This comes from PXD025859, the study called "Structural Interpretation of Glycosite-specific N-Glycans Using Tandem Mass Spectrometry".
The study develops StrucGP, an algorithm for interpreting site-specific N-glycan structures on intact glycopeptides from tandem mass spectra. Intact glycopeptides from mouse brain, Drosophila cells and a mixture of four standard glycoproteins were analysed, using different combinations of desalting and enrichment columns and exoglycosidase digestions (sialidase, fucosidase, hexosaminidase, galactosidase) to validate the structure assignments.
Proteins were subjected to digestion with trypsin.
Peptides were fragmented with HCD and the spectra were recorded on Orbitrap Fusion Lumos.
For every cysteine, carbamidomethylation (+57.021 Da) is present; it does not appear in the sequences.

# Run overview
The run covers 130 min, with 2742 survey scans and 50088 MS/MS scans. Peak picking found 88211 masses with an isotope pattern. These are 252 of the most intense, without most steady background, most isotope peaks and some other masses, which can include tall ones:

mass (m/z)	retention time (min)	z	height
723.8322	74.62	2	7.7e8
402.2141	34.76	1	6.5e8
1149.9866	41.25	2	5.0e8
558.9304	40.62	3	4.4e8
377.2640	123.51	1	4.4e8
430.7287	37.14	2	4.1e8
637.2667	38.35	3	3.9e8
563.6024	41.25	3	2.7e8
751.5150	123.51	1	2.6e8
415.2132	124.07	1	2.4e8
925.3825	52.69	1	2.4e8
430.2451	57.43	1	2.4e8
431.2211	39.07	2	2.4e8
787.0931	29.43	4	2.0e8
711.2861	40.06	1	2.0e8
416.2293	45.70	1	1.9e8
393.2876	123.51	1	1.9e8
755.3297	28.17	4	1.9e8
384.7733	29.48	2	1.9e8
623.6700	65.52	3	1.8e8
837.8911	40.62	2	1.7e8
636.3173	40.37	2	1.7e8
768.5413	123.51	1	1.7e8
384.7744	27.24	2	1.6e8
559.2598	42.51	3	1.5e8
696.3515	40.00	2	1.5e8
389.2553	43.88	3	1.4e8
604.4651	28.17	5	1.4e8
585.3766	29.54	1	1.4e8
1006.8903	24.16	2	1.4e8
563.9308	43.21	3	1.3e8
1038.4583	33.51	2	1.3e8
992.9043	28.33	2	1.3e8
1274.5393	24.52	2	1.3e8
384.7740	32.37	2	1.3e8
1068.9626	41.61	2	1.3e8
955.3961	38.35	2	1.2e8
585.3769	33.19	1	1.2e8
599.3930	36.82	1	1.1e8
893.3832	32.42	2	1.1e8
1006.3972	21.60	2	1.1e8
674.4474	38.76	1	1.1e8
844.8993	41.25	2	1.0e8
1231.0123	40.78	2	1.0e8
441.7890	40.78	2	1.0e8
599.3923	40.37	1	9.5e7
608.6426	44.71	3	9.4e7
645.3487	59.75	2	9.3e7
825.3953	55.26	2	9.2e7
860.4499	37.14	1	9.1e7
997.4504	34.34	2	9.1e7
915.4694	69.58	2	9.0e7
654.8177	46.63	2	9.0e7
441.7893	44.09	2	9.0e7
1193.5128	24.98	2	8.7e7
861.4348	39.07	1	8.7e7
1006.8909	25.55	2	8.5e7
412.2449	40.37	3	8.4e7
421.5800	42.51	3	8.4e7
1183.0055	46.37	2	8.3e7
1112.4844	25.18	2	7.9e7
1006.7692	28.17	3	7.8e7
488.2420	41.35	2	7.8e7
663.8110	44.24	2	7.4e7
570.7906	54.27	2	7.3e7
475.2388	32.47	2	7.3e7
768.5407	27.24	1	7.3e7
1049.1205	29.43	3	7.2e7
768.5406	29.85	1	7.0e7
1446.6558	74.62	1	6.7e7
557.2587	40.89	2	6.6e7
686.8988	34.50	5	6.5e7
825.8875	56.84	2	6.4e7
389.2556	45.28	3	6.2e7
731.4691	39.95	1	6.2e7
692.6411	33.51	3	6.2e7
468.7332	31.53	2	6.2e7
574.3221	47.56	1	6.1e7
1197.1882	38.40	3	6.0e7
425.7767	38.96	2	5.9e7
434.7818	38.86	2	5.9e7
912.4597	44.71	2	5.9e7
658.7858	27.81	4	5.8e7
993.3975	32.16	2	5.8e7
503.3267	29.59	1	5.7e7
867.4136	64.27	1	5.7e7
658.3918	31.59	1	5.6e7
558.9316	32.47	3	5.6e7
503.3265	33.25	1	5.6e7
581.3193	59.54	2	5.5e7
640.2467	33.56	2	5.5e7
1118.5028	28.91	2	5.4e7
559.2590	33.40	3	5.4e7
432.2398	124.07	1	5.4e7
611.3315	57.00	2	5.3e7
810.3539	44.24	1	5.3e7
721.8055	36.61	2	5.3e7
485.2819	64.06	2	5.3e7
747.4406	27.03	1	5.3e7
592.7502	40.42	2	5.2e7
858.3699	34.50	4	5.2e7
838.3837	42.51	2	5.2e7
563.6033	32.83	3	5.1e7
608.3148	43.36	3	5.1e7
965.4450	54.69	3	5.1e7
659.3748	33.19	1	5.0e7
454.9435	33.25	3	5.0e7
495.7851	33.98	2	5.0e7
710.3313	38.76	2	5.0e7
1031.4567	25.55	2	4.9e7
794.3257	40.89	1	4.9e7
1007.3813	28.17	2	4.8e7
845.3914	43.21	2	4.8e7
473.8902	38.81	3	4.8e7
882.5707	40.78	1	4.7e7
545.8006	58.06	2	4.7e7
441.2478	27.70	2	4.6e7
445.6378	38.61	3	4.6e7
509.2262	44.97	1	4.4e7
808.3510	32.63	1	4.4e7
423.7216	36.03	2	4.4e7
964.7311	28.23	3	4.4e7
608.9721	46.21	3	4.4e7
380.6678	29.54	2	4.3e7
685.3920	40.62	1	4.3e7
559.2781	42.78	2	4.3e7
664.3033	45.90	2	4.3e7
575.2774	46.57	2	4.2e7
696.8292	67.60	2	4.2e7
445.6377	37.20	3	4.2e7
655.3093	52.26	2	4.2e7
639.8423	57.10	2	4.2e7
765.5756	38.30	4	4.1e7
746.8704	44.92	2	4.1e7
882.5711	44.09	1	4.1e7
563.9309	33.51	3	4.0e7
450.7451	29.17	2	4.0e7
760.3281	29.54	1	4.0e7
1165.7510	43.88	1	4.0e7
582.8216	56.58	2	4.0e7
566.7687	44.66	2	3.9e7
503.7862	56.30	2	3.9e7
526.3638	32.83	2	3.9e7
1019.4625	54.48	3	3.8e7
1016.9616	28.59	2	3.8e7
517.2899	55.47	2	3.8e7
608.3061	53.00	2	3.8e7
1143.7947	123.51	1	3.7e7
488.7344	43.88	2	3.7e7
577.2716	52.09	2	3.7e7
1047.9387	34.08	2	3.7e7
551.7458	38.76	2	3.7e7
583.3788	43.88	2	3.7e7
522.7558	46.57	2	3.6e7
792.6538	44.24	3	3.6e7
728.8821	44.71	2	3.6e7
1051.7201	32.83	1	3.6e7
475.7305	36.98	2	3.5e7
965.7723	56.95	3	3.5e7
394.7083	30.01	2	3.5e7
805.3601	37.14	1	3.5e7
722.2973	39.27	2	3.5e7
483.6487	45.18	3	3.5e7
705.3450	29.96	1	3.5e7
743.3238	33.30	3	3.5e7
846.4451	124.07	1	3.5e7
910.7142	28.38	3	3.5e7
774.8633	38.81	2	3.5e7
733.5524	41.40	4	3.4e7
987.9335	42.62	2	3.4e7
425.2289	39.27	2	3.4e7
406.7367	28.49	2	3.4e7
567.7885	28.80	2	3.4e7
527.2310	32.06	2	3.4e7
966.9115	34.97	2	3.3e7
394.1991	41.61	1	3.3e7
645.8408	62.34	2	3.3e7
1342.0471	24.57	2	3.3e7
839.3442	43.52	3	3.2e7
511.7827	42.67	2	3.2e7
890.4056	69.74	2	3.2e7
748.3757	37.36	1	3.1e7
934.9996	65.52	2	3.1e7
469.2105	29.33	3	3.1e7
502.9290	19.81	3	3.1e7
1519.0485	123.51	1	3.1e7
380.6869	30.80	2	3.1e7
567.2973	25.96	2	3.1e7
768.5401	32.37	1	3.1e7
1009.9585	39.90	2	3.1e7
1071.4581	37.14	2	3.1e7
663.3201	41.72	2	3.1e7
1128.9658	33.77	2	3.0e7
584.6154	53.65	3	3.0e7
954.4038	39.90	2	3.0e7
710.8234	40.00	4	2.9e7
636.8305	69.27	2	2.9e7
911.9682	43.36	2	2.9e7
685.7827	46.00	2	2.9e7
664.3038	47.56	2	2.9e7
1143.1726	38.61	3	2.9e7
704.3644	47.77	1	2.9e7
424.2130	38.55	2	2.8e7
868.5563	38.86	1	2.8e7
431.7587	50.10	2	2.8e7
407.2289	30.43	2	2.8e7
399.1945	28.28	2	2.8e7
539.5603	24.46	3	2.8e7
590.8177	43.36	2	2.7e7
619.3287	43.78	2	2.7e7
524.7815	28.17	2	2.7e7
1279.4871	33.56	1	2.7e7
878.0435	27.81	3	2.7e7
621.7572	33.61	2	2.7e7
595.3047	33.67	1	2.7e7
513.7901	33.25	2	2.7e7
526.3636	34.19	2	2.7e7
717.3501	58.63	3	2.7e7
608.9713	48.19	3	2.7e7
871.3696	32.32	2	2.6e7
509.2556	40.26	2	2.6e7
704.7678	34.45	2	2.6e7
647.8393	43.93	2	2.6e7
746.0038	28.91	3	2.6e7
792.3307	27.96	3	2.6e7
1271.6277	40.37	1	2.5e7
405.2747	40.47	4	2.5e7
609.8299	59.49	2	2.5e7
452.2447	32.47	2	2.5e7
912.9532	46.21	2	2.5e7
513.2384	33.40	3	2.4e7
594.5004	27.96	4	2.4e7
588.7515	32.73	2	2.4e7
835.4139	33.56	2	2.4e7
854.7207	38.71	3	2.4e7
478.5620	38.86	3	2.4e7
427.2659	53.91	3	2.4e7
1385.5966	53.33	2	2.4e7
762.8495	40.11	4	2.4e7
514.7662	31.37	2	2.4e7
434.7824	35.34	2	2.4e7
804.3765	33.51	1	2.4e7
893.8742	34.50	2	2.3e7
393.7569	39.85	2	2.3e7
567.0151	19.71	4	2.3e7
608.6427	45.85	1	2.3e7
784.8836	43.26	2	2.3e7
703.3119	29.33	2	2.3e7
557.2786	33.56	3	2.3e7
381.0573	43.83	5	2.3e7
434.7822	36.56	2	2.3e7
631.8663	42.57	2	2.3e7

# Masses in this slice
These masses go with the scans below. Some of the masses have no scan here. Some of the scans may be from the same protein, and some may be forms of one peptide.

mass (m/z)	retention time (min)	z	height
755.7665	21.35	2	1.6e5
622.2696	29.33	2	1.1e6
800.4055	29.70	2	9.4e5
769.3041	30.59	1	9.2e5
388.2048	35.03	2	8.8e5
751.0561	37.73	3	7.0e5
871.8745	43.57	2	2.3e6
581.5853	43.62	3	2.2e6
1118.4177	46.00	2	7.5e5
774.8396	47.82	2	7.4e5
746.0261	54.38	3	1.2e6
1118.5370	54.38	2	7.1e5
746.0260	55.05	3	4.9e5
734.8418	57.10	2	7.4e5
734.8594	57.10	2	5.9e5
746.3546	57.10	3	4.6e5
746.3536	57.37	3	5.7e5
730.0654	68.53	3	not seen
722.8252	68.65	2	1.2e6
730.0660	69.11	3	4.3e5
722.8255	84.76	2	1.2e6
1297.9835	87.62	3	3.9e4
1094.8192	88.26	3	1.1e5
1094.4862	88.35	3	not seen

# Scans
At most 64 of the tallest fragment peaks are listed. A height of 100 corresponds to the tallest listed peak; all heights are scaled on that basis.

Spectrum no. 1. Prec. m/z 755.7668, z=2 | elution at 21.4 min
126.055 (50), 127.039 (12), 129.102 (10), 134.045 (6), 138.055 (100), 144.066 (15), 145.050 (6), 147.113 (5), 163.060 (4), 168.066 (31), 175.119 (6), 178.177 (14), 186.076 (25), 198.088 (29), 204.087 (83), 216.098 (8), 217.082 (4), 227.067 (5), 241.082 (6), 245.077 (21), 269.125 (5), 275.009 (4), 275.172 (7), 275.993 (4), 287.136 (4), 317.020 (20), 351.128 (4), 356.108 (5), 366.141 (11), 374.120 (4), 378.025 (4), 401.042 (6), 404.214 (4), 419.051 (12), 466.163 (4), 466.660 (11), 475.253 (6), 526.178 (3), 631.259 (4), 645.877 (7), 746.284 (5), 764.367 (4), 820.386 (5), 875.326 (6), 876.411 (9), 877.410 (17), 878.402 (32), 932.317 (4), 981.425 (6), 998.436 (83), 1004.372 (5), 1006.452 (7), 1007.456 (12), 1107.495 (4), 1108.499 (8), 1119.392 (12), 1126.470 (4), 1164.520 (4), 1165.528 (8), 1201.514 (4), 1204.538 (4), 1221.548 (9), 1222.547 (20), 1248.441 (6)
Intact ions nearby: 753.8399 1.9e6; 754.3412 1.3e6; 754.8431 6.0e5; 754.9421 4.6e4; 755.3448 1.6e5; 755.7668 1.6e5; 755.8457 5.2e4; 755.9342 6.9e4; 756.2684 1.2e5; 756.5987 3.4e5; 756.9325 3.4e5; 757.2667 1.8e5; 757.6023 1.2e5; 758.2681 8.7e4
Rank 1: KEEEDDEEDEED
ID confidence: fairly confident, 90%
From: High mobility group protein B1 (Hmgb1, P63158)
Assignments: 134.045 y1, 245.077 y2-18, 374.120 y3-18, 631.259 b5, 746.284 b6, 875.326 b7, 1004.372 b8, 1119.392 b9, 1248.441 b10

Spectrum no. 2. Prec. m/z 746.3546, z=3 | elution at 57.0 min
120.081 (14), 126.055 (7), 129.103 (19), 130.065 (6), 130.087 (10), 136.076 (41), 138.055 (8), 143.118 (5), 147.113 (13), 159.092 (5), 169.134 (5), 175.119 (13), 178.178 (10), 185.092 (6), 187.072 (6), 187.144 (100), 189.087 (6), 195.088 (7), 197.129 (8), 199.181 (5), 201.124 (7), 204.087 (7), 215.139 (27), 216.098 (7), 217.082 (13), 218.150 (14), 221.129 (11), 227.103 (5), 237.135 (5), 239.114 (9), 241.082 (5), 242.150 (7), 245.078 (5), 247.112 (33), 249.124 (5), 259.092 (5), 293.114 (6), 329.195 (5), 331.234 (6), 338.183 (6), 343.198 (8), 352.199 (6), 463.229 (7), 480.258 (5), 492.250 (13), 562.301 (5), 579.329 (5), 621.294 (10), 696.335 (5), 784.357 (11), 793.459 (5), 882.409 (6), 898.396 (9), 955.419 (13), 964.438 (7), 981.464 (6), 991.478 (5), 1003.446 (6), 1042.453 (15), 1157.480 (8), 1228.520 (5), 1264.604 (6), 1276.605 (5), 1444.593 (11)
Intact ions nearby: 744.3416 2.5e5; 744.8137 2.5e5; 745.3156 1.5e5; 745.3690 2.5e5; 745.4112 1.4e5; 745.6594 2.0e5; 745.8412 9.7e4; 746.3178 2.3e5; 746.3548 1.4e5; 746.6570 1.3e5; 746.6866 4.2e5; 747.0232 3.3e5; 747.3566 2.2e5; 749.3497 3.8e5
Rank 1: no peptide assigned

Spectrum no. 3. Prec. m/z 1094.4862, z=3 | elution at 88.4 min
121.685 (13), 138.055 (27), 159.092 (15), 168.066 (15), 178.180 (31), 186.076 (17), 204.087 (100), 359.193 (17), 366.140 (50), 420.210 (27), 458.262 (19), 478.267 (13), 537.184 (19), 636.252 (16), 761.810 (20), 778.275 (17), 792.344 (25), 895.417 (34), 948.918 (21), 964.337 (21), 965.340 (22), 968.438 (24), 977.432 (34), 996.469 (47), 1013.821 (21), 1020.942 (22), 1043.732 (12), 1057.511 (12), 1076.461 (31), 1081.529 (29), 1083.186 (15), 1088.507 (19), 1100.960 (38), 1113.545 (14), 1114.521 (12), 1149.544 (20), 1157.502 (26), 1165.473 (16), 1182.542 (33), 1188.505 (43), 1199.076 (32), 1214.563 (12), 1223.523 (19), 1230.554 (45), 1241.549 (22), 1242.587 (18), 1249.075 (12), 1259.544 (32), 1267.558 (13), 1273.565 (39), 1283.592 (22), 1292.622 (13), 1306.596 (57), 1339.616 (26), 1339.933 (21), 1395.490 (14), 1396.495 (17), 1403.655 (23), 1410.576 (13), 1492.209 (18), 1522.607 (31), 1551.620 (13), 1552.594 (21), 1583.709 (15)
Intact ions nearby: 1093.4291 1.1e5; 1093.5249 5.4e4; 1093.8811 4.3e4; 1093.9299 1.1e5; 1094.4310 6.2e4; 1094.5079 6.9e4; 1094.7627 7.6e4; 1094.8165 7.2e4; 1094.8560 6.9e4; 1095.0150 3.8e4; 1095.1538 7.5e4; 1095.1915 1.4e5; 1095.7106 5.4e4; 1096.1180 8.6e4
Rank 1: VFDAGDYSLLCSGPSEN(+0.98)GQTWTGGDFVSADK
ID confidence: leaning, 75%
Next best: VFDAGDYSLLCSGPSENGQ(+0.98)TWTGGDFVSADK - doubtful, 10%
The peaks do not settle the modification site.
From: WD repeat-containing protein 7 (Wdr7, Q920I9)
Assignments (top candidate): 159.092 imm W, 420.210 y4, 895.417 y9, 948.918 y18^2, 968.438 b9, 977.432 y19^2, 996.469 y10, 1020.942 y20^2, 1081.529 b10, 1100.960 y21^2, 1157.502 y22^2, 1182.542 y11, 1241.549 b11, 1283.592 y12, 1583.709 y15

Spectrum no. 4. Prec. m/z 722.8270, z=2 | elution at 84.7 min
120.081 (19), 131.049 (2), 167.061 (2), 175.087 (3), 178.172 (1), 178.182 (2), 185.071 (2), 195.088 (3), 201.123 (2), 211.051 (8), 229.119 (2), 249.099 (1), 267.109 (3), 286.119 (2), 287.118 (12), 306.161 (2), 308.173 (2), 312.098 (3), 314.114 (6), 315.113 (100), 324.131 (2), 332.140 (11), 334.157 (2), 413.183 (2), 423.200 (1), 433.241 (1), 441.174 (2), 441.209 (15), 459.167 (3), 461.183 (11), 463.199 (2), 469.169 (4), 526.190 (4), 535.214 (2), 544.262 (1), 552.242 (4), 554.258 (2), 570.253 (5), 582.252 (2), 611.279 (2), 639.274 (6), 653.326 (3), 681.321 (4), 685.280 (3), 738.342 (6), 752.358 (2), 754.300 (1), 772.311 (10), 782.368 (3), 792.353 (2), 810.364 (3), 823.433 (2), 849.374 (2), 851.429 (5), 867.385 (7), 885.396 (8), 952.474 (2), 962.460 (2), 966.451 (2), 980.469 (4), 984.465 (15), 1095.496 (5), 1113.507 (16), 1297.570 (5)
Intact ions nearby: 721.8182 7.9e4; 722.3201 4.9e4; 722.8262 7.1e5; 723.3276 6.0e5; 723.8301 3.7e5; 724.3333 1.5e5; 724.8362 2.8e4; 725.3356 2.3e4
Rank 1: TETEHTPAVCNVS
ID confidence: doubtful, 35%
Next best: none of these - leaning, 65%
From: E3 ubiquitin-protein ligase Praja-2 (Pja2, Q80U04), if the peptide is right
Assignments: 332.140 b3, 461.183 b4, 849.374 b8-18, 867.385 b8, 966.451 b9, 984.465 y9, 1095.496 y10-18, 1113.507 y10

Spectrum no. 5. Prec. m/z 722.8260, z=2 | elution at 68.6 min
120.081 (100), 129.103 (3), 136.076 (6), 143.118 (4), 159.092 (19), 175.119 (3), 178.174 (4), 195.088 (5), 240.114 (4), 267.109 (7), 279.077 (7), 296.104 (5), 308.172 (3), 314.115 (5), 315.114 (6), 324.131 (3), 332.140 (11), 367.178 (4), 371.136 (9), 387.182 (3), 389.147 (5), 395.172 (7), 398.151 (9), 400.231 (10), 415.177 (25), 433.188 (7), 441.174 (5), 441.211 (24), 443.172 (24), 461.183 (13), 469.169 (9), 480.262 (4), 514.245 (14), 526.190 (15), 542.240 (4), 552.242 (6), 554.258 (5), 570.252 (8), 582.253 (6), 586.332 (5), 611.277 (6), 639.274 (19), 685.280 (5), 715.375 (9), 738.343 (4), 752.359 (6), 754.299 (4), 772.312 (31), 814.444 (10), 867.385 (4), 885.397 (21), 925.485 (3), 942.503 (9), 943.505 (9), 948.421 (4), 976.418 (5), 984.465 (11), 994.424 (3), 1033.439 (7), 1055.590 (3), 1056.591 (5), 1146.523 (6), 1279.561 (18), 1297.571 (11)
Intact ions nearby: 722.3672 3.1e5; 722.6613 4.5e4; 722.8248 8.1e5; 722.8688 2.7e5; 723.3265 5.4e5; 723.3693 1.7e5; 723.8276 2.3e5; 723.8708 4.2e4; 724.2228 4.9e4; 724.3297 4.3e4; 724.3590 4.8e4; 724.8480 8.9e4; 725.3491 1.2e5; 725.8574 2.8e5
Rank 1: no peptide assigned

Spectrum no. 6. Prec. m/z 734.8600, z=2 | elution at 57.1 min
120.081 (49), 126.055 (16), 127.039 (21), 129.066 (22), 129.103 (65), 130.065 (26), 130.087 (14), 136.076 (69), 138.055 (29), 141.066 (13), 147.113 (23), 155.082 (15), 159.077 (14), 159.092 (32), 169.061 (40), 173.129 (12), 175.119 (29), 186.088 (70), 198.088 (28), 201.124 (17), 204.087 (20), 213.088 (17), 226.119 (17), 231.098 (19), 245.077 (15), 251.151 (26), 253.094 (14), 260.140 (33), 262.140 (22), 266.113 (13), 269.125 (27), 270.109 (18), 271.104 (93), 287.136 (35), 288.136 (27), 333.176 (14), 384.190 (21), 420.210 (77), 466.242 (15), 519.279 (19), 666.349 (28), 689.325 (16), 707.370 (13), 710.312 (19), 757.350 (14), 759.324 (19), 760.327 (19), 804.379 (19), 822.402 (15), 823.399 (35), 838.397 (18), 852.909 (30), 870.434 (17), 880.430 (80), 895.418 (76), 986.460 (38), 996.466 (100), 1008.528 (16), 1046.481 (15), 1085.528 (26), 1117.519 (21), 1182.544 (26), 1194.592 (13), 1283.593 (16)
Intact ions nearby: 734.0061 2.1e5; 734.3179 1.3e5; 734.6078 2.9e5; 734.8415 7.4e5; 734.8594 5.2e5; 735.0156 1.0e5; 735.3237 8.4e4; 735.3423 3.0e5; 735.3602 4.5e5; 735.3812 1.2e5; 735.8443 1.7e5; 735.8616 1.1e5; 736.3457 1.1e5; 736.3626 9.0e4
Rank 1: GSALHEDIYVLHD
ID confidence: confident, 99%
From: Neuronal cell adhesion molecule (Nrcam, Q810U4)
Assignments: 136.076 imm Y, 198.088 b3-18, 253.094 y2-18, 271.104 y2, 384.190 y3, 466.242 b5, 710.312 b7, 823.399 b8, 986.460 b9, 1085.528 b10

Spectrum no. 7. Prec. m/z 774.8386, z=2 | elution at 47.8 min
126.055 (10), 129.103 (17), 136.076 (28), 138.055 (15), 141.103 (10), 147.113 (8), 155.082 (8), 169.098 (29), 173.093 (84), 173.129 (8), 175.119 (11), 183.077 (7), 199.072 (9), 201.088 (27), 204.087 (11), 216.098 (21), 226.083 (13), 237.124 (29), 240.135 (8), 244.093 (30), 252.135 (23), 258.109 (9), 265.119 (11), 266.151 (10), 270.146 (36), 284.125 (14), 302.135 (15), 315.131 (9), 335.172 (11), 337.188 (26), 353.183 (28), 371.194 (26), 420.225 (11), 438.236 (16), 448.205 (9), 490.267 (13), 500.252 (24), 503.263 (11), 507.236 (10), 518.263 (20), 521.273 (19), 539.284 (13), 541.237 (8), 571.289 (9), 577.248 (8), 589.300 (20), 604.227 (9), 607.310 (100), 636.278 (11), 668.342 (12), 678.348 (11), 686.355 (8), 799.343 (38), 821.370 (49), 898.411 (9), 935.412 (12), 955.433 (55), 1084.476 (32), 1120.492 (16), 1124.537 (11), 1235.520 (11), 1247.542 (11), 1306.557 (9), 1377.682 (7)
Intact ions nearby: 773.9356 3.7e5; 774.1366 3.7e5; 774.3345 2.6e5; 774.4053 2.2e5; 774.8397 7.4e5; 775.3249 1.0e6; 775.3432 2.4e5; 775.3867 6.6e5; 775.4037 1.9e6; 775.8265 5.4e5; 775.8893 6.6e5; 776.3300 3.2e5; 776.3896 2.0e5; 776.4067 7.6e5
Rank 1: AETYEGVYQ(+0.98)CTAR
ID confidence: confident, 99%
From: Neuronal cell adhesion molecule (Nrcam, Q810U4)
Assignments: 136.076 imm Y, 173.093 a2, 175.119 y1, 183.077 b2-18, 201.088 b2, 284.125 b3-18, 302.135 b3, 507.236 y4, 636.278 y5, 799.343 y6, 898.411 y7, 955.433 y8, 1084.476 y9, 1247.542 y10

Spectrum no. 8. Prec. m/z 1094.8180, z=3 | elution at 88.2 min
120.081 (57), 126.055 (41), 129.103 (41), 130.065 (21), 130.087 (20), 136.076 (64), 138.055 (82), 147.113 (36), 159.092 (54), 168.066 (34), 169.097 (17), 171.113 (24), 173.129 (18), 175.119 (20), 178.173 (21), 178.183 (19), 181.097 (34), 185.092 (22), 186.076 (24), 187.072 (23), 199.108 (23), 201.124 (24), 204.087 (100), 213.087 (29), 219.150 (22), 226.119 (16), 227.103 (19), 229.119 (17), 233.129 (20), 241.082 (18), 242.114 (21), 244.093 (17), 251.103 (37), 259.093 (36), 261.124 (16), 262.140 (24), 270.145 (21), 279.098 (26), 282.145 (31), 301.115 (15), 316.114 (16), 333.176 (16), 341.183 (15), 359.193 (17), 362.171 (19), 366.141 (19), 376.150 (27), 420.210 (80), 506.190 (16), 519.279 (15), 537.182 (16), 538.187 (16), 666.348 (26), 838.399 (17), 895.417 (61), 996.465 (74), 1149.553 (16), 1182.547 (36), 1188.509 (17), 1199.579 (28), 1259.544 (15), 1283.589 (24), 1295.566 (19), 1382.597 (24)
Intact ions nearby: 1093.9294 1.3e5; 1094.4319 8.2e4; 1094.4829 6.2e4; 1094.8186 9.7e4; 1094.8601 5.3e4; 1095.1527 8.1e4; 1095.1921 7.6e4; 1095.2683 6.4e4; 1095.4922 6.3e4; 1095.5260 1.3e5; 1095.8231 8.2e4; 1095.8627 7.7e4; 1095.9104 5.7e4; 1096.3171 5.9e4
Rank 1: VFDAGDYSLLCSGPSEN(+0.98)GQTWTGGDFVSADK with an M+1 precursor
ID confidence: fairly confident, 85%
Next best: none of these - doubtful, 15%
From: WD repeat-containing protein 7 (Wdr7, Q920I9)
Assignments: 120.081 imm F, 129.103 y1-18, 130.087 y1-17, 136.076 imm Y, 147.113 y1, 159.092 imm W, 219.150 a2, 242.114 internal SGP, 244.093 internal DAG, 262.140 y2, 301.115 internal N(+0.98)GQ, 333.176 y3, 362.171 b3, 420.210 y4, 519.279 y5, 666.348 y6, 838.399 y8, 895.417 y9, 996.465 y10, 1182.547 y11, 1283.589 y12

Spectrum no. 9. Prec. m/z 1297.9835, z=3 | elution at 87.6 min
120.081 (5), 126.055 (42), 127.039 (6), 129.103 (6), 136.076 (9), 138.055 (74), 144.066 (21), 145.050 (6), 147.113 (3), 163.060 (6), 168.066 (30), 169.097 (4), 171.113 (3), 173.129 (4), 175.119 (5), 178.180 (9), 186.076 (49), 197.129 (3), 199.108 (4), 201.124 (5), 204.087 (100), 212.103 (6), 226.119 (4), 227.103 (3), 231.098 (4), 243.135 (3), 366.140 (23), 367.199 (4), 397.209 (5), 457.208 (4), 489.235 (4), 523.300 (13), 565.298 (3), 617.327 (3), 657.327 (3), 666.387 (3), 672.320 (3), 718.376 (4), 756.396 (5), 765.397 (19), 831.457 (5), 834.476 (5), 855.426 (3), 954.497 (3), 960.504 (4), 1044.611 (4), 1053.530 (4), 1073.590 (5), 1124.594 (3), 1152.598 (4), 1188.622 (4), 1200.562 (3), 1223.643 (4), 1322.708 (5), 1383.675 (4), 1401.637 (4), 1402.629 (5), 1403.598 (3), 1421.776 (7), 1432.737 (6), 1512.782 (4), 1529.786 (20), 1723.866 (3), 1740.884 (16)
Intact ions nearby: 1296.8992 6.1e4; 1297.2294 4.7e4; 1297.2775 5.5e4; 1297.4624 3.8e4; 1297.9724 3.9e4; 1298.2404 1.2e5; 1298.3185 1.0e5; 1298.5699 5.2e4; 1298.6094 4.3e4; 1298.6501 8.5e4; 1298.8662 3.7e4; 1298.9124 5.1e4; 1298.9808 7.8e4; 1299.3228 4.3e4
Rank 1: unknown

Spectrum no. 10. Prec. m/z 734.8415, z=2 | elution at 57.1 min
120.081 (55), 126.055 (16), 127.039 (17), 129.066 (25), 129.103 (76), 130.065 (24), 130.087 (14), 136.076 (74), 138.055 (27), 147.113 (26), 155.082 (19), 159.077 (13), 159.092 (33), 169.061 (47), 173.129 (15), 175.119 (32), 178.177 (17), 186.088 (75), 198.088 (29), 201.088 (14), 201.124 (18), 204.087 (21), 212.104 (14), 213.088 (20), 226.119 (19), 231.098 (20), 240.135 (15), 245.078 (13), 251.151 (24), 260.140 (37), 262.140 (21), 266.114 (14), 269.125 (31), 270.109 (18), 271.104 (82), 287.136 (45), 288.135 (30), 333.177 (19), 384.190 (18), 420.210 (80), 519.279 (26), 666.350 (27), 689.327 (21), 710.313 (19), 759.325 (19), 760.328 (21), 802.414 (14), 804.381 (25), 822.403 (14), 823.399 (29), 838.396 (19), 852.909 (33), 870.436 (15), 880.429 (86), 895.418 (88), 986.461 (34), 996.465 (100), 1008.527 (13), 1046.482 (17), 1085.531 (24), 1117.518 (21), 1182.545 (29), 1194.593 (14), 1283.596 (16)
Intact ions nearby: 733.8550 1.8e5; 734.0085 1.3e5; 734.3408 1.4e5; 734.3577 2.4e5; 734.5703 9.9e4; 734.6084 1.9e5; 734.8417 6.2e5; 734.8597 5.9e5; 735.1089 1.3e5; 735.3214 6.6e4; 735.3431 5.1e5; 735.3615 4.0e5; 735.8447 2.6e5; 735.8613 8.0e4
Rank 1: GQTWTGGDFVSADK
ID confidence: confident, 99%
From: WD repeat-containing protein 7 (Wdr7, Q920I9)
Assignments: 120.081 imm F, 129.103 y1-18, 130.087 y1-17, 147.113 y1, 159.092 imm W, 169.061 b2-17, 186.088 b2, 262.140 y2, 269.125 b3-18, 270.109 b3-17, 287.136 b3, 333.177 y3, 420.210 y4, 519.279 y5, 666.350 y6, 838.396 y8, 895.418 y9, 996.465 y10, 1182.545 y11, 1283.596 y12

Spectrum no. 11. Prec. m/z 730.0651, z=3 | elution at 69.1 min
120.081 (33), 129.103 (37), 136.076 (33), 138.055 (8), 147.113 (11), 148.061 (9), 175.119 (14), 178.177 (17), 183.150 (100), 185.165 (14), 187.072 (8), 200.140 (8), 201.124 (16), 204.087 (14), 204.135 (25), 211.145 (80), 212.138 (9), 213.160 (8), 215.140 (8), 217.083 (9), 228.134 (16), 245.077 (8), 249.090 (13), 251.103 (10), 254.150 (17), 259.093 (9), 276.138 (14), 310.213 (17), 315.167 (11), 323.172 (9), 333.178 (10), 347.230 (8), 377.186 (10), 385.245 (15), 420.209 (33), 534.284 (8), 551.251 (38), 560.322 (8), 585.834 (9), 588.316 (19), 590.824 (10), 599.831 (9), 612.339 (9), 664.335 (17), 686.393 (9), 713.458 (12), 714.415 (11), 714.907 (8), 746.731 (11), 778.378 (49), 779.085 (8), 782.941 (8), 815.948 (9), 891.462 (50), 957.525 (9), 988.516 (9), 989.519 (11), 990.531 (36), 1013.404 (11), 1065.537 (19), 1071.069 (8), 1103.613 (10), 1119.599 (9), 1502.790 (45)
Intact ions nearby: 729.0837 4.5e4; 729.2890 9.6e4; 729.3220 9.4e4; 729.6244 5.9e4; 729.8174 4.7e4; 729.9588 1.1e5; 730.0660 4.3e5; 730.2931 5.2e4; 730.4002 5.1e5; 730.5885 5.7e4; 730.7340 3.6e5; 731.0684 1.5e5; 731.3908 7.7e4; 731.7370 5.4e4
Rank 1: PLVTM(+15.99)KPGSGTLVINIMSEGK
ID confidence: confident, 99%
From: Neuronal cell adhesion molecule (Nrcam, Q810U4)
Assignments: 129.103 y1-18, 147.113 y1, 183.150 a2, 185.165 internal LV-28, 187.072 internal EG, 200.140 internal IN-28, 201.124 internal VT, 204.135 y2, 211.145 b2, 213.160 internal LV, 215.140 internal TL, 217.083 internal SE, 228.134 internal IN, 249.090 internal TM(+15.99), 276.138 internal M(+15.99)K, 310.213 b3, 315.167 y3-18, 333.178 y3, 377.186 internal TM(+15.99)K, 420.209 y4, 534.284 b11-18^2, 551.251 y5, 590.824 b12-18^2, 599.831 b12^2, 664.335 y6, 686.393 b6, 778.378 y7, 815.948 y16^2, 891.462 y8, 957.525 y19-64^2, 989.519 y19^2, 990.531 y9, 1103.613 y10, 1502.790 y15

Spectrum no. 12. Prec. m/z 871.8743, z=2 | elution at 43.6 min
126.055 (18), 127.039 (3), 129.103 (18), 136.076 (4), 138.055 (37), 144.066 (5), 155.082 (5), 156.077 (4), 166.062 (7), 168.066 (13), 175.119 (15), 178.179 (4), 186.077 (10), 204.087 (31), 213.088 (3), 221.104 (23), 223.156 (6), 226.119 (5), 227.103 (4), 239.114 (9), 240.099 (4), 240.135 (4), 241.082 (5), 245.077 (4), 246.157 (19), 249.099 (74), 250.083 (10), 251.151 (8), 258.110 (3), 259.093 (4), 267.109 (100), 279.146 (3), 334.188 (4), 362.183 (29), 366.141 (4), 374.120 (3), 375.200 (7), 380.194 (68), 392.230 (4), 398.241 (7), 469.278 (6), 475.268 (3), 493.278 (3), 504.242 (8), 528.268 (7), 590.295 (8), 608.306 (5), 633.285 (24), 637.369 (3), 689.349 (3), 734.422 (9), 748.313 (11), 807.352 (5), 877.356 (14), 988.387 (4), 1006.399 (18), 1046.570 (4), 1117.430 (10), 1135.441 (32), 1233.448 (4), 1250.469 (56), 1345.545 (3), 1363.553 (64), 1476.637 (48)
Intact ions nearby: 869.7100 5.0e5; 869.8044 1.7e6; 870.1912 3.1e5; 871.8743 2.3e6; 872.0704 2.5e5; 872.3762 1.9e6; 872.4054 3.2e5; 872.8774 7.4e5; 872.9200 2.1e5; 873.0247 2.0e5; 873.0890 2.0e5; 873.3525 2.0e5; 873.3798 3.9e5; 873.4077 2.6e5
Rank 1: EHLLDEEEDEEEAR
ID confidence: confident, 99%
From: WD repeat-containing protein 7 (Wdr7, Q920I9)
Assignments: 175.119 y1, 223.156 internal HL-28, 239.114 a2, 241.082 internal EE-18, 245.077 internal DE, 246.157 y2, 249.099 b2-18, 251.151 internal HL, 259.093 internal EE, 267.109 b2, 362.183 b3-18, 374.120 internal DEE, 375.200 y3, 380.194 b3, 475.268 b4-18, 493.278 b4, 504.242 y4, 590.295 b5-18, 608.306 b5, 633.285 y5, 748.313 y6, 807.352 y13^2, 877.356 y7, 988.387 y8-18, 1006.399 y8, 1117.430 y9-18, 1135.441 y9, 1233.448 y10-17, 1250.469 y10, 1345.545 y11-18, 1363.553 y11, 1476.637 y12

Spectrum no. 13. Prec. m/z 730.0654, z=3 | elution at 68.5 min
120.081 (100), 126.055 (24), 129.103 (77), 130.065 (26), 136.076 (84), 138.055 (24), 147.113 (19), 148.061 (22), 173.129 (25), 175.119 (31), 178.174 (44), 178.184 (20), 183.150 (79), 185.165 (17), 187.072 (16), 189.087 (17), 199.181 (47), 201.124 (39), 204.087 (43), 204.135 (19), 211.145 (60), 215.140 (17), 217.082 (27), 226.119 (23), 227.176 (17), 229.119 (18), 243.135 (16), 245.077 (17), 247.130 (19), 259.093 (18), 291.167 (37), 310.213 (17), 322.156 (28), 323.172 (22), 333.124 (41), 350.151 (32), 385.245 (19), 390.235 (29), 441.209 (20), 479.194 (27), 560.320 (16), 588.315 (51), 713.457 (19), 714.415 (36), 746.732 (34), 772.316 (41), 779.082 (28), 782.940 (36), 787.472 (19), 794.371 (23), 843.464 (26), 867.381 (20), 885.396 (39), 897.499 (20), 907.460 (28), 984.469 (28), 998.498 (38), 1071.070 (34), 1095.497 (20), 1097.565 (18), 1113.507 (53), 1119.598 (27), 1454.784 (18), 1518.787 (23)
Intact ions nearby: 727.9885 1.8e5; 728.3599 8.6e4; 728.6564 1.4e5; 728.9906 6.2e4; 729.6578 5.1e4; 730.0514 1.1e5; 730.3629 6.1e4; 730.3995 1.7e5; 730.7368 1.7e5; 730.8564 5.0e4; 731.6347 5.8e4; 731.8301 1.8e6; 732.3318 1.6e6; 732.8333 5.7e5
Same precursor as scan 11. A modification may sit on another residue here, which would move the fragments between the two sites. The peaks in common include scan 11's b2, b3, y1 and y2.
Rank 1: PLVTMKPGSGTLVINIM(+15.99)SEGK
ID confidence: fairly confident, 90%
From: Neuronal cell adhesion molecule (Nrcam, Q810U4)
Assignments: 129.103 y1-18, 147.113 y1, 183.150 a2, 204.135 y2, 211.145 b2, 310.213 b3, 794.371 y7, 843.464 y8-64, 907.460 y8, 1454.784 y15-64, 1518.787 y15

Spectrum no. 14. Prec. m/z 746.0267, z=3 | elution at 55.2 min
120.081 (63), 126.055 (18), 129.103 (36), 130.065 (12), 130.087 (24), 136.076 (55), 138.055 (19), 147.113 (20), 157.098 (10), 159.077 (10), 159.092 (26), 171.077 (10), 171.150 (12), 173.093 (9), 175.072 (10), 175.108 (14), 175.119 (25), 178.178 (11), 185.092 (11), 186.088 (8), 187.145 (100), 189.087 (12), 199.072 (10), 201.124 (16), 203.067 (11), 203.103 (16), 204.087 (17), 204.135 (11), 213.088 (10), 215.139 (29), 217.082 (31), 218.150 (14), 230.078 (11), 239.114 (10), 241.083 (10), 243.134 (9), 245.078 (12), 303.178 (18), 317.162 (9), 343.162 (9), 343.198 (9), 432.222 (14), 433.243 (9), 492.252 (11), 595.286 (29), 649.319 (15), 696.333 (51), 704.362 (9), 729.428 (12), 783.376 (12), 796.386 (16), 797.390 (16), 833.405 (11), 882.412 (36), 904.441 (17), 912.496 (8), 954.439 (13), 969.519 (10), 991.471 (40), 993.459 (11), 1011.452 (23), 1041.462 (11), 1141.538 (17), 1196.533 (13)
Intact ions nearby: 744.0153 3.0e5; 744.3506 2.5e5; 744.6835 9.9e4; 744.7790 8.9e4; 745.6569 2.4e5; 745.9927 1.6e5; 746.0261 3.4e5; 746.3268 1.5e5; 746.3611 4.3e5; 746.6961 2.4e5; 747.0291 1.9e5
Rank 1: TLQITHVSEADSGNYQ(+0.98)CIAK
ID confidence: leaning, 70%
Next best: none of these - doubtful, 30%
From: Neuronal cell adhesion molecule (Nrcam, Q810U4), if the peptide is right
Assignments: 129.103 y1-18, 130.087 y1-17, 136.076 imm Y, 147.113 y1, 187.145 a2, 201.124 y2-17, 215.139 b2, 218.150 y2, 343.198 b3, 783.376 y6, 954.439 y8, 1041.462 y9

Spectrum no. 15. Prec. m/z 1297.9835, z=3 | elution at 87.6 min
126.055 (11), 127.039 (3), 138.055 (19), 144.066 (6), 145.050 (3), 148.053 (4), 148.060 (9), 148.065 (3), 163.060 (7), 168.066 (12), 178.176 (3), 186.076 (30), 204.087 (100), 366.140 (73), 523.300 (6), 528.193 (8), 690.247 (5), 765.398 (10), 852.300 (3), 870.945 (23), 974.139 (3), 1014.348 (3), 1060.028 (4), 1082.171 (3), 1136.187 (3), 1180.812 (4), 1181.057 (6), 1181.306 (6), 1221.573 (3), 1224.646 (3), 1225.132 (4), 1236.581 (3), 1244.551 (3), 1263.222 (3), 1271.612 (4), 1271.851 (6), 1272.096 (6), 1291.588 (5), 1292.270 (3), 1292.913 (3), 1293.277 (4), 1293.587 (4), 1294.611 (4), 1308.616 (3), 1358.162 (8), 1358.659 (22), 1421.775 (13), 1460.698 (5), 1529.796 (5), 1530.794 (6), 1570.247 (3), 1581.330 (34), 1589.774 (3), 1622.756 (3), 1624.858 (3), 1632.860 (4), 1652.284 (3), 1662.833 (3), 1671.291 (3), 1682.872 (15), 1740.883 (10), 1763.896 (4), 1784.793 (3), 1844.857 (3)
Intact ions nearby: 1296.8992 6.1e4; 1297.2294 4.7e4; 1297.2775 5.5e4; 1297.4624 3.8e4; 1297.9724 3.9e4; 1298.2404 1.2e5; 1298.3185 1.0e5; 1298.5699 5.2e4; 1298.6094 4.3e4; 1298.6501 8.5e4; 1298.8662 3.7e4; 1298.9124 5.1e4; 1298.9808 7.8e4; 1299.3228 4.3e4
Rank 1: no peptide assigned

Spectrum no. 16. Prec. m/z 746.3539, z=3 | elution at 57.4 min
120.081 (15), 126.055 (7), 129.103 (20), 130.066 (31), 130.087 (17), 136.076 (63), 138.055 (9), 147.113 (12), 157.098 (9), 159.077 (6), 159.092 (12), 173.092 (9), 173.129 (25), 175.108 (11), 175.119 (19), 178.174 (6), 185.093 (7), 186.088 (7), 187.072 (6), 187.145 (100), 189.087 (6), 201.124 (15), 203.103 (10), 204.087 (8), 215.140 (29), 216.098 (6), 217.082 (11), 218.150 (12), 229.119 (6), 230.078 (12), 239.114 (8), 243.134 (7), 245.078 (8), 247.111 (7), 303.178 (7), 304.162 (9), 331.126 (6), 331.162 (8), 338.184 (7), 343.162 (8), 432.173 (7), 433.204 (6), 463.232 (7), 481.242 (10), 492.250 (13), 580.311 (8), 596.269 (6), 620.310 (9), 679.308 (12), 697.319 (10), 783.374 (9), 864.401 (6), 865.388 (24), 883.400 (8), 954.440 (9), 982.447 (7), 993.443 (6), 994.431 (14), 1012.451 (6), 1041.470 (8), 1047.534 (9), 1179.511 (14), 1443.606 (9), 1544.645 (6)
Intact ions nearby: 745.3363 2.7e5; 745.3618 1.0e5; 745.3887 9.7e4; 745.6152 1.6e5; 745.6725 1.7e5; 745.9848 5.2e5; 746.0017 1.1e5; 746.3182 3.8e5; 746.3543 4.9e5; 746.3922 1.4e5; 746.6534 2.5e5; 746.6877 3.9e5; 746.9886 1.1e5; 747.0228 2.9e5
Rank 1: TLQ(+0.98)ITHVSEADSGNYQ(+0.98)CIAK
ID confidence: leaning, 75%
Next best: TLQITHVSEADSGNYQ(+0.98)CIAK with an M+1 precursor - doubtful, 5%; none of these - doubtful, 20%
The 1 Da shift has two readings: isotope or deamidation.
From: Neuronal cell adhesion molecule (Nrcam, Q810U4)
Assignments (top candidate): 129.103 y1-18, 130.087 y1-17, 136.076 imm Y, 147.113 y1, 187.145 a2, 201.124 y2-17, 215.140 b2, 218.150 y2, 331.126 internal ADSG, 338.184 internal THV, 481.242 internal Q(+0.98)ITH, 620.310 y5, 783.374 y6, 865.388 b16-17^2, 954.440 y8, 1041.470 y9, 1443.606 y13

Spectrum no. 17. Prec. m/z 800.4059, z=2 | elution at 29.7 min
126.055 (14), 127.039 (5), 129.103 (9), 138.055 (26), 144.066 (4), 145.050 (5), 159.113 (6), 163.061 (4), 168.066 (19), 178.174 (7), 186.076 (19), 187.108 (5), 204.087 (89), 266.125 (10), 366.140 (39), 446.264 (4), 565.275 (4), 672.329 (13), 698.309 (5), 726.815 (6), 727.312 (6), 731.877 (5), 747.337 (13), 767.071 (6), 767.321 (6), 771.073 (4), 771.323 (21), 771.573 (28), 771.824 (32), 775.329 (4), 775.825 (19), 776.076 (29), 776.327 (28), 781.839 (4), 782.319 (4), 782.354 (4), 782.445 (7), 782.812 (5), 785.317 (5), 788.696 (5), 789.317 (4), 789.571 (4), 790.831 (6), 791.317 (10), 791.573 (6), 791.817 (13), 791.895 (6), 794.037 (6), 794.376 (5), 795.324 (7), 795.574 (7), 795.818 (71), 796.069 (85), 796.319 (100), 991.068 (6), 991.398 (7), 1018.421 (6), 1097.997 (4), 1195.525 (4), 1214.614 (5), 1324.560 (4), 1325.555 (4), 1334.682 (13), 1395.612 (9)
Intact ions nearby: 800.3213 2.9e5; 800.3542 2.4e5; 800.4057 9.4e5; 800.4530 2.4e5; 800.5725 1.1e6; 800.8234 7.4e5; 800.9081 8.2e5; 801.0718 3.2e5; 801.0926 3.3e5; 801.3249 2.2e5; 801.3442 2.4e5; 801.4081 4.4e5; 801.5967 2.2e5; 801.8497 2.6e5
Rank 1: unidentified

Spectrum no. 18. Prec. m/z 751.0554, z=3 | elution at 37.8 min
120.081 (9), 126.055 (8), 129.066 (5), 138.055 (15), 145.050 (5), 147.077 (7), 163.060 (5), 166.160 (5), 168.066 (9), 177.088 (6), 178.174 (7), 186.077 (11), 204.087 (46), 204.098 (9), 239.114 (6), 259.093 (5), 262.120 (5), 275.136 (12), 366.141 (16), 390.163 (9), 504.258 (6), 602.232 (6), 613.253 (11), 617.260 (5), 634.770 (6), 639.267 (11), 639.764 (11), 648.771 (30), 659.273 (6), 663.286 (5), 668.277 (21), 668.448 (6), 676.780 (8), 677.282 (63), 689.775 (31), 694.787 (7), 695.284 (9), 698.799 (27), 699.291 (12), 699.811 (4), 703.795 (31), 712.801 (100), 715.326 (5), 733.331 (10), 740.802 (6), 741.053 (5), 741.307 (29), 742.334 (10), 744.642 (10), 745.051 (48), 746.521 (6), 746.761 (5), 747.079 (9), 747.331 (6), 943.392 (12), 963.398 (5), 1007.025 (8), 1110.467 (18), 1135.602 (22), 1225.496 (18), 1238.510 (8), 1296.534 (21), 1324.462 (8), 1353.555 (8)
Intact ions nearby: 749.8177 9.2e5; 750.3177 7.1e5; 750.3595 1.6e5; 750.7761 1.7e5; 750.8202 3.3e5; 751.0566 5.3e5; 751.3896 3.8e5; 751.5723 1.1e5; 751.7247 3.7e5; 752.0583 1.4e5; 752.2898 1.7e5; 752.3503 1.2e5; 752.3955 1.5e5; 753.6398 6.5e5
Rank 1: unknown

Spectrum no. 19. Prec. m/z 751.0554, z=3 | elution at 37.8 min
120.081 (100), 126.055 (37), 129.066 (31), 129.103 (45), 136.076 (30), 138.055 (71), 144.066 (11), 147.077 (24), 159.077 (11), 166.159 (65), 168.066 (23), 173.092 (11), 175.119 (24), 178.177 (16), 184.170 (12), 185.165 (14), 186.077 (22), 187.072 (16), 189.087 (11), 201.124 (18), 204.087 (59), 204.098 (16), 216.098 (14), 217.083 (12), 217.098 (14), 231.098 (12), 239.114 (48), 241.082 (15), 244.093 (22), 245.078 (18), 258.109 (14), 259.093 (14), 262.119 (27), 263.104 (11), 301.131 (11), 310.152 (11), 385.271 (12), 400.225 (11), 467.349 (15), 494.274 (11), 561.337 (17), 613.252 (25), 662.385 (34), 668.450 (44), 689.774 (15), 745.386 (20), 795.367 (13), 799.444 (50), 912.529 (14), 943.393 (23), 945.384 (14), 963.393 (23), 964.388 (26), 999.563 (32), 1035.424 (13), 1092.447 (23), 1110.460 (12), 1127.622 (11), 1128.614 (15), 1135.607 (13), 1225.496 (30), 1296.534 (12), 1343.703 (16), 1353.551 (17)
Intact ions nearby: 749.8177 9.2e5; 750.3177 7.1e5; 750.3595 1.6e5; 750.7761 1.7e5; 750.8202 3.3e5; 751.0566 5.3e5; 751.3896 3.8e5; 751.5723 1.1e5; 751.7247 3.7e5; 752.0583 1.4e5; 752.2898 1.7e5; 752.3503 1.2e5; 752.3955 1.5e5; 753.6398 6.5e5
Rank 1: HTALAANTQSQ(+0.98)QSIHTTTLAR
ID confidence: leaning, 70%
Next best: HTALAANTQSQQ(+0.98)SIHTTTLAR - doubtful, 15%; HTALAANTQ(+0.98)SQQSIHTTTLAR - doubtful, 5%
The peaks do not settle the modification site.
From: WD repeat-containing protein 7 (Wdr7, Q920I9)
Assignments (top candidate): 175.119 y1, 239.114 b2, 310.152 b3, 400.225 y7^2, 494.274 b5, 561.337 y5, 662.385 y6, 745.386 parent-17^3, 799.444 y7, 912.529 y8, 999.563 y9, 1127.622 y10, 1343.703 y12

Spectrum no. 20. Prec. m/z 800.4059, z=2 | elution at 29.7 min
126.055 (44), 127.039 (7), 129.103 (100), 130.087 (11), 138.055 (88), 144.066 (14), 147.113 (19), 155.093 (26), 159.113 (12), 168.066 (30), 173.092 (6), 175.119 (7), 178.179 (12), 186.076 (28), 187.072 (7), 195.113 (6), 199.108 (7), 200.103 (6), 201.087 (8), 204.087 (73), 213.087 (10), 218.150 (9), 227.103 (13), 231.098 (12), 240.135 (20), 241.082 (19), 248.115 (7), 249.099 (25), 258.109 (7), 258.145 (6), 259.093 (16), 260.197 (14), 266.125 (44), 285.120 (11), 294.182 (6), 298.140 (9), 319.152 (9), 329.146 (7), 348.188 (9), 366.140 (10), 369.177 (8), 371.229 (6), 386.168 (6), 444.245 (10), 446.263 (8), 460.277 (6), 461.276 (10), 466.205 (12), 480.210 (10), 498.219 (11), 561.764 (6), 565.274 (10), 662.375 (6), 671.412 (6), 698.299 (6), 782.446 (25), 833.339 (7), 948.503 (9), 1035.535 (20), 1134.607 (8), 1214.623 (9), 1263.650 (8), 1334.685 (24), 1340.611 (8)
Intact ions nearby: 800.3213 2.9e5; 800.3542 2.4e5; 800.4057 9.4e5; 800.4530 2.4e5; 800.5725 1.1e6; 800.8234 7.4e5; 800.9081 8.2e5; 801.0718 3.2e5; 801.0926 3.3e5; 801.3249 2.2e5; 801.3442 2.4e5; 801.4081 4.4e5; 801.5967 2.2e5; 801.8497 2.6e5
Rank 1: HQAEVSGTQTTAQ(+0.98)LK
ID confidence: fairly confident, 95%
From: Neuronal cell adhesion molecule (Nrcam, Q810U4)
Assignments: 129.103 y1-18, 130.087 y1-17, 147.113 y1, 248.115 b2-18, 249.099 b2-17, 260.197 y2, 266.125 b2, 319.152 b3-18, 329.146 internal QAE, 371.229 y3-18, 460.277 y4, 466.205 b4, 561.764 b11-18^2, 565.274 b5, 662.375 y6, 948.503 y9, 1035.535 y10, 1134.607 y11, 1263.650 y12, 1334.685 y13, 1340.611 b13

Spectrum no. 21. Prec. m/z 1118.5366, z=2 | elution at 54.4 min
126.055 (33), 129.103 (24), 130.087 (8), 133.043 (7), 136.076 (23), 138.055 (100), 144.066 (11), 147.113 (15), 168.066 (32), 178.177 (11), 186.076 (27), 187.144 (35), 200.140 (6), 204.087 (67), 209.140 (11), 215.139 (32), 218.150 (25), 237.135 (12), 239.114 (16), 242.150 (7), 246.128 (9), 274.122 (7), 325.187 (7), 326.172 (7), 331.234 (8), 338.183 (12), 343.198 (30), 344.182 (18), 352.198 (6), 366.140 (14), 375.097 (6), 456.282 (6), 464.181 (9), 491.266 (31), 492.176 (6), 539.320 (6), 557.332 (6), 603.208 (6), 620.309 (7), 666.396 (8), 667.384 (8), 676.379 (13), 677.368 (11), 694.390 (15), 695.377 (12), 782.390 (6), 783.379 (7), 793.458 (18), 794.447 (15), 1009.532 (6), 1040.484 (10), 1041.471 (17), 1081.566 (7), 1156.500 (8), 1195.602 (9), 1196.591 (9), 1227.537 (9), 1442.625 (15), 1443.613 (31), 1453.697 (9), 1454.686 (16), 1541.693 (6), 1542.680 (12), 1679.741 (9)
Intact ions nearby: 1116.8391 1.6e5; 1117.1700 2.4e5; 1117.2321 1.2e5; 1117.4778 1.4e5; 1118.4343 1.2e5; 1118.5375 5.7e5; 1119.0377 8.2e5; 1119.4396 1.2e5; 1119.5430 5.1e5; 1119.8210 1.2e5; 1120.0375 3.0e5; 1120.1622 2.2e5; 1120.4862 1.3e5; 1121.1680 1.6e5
Rank 1: TLQITHVSEADSGNYQ(+0.98)CIAK
ID confidence: fairly confident, 90%
Next best: TLQITHVSEADSGN(+0.98)YQCIAK - doubtful, 5%
The peaks do not settle the modification site.
From: Neuronal cell adhesion molecule (Nrcam, Q810U4)
Assignments (top candidate): 129.103 y1-18, 130.087 y1-17, 133.043 imm C(cam), 136.076 imm Y, 147.113 y1, 187.144 a2, 200.140 y2-18, 209.140 internal HV-28, 215.139 b2, 218.150 y2, 237.135 internal HV, 239.114 internal TH, 242.150 internal LQ, 246.128 internal CI-28, 274.122 internal CI, 325.187 b3-18, 326.172 b3-17, 331.234 y3, 338.183 internal THV, 343.198 b3, 352.198 internal ITH, 456.282 b4, 464.181 internal GNYQ(+0.98), 491.266 y4, 539.320 b5-18, 557.332 b5, 620.309 y5, 666.396 a6, 676.379 b6-18, 677.368 b6-17, 694.390 b6, 783.379 y6, 793.458 b7, 1009.532 b9, 1041.471 y9, 1156.500 y10, 1195.602 b11, 1227.537 y11, 1443.613 y13, 1453.697 b14, 1542.680 y14, 1679.741 y15

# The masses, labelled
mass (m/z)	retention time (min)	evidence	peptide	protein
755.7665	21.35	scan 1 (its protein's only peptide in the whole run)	KEEEDDEEDEED	Hmgb1 (rests on one peptide)
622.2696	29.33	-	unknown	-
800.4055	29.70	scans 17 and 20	HQAEVSGTQTTAQ(+0.98)LK	Nrcam
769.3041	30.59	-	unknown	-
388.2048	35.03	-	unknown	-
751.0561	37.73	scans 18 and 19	HTALAANTQSQ(+0.98)QSIHTTTLAR (site uncertain)	Wdr7
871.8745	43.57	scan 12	EHLLDEEEDEEEAR	Wdr7
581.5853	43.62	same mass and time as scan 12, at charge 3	EHLLDEEEDEEEAR	Wdr7
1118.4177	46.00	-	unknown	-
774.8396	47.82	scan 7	AETYEGVYQ(+0.98)CTAR	Nrcam
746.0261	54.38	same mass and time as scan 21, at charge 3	TLQITHVSEADSGNYQ(+0.98)CIAK (site uncertain)	Nrcam
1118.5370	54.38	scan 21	TLQITHVSEADSGNYQ(+0.98)CIAK (site uncertain)	Nrcam
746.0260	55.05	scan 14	TLQITHVSEADSGNYQ(+0.98)CIAK (uncertain)	Nrcam, if the peptide is right
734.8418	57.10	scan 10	GQTWTGGDFVSADK	Wdr7
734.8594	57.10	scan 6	GSALHEDIYVLHD	Nrcam
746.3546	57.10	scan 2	unknown	-
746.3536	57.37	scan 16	TLQ(+0.98)ITHVSEADSGNYQ(+0.98)CIAK (uncertain)	Nrcam
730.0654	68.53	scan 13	PLVTMKPGSGTLVINIM(+15.99)SEGK	Nrcam
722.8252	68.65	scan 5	unknown	-
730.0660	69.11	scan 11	PLVTM(+15.99)KPGSGTLVINIMSEGK	Nrcam
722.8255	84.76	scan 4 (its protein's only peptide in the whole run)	TETEHTPAVCNVS (only a guess)	Pja2, if the peptide is right (rests on one peptide)
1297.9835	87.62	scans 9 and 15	unknown	-
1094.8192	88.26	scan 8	VFDAGDYSLLCSGPSEN(+0.98)GQTWTGGDFVSADK with an M+1 precursor	Wdr7
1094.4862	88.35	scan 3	VFDAGDYSLLCSGPSEN(+0.98)GQTWTGGDFVSADK (site uncertain)	Wdr7

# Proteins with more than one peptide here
- Scans 3, 8, 10, 12 and 19: 4 peptides of WD repeat-containing protein 7 (Wdr7, Q920I9). These scans cover residues 240-270, 756-769 and 1280-1300 of its 1489 residues.
- Scans 6, 7, 11, 13, 16, 20 and 21: 5 peptides of Neuronal cell adhesion molecule (Nrcam, Q810U4). These scans cover residues 87-120, 318-337, 488-500 and 690-704 of its 1256 residues. Scan 14 may belong here too.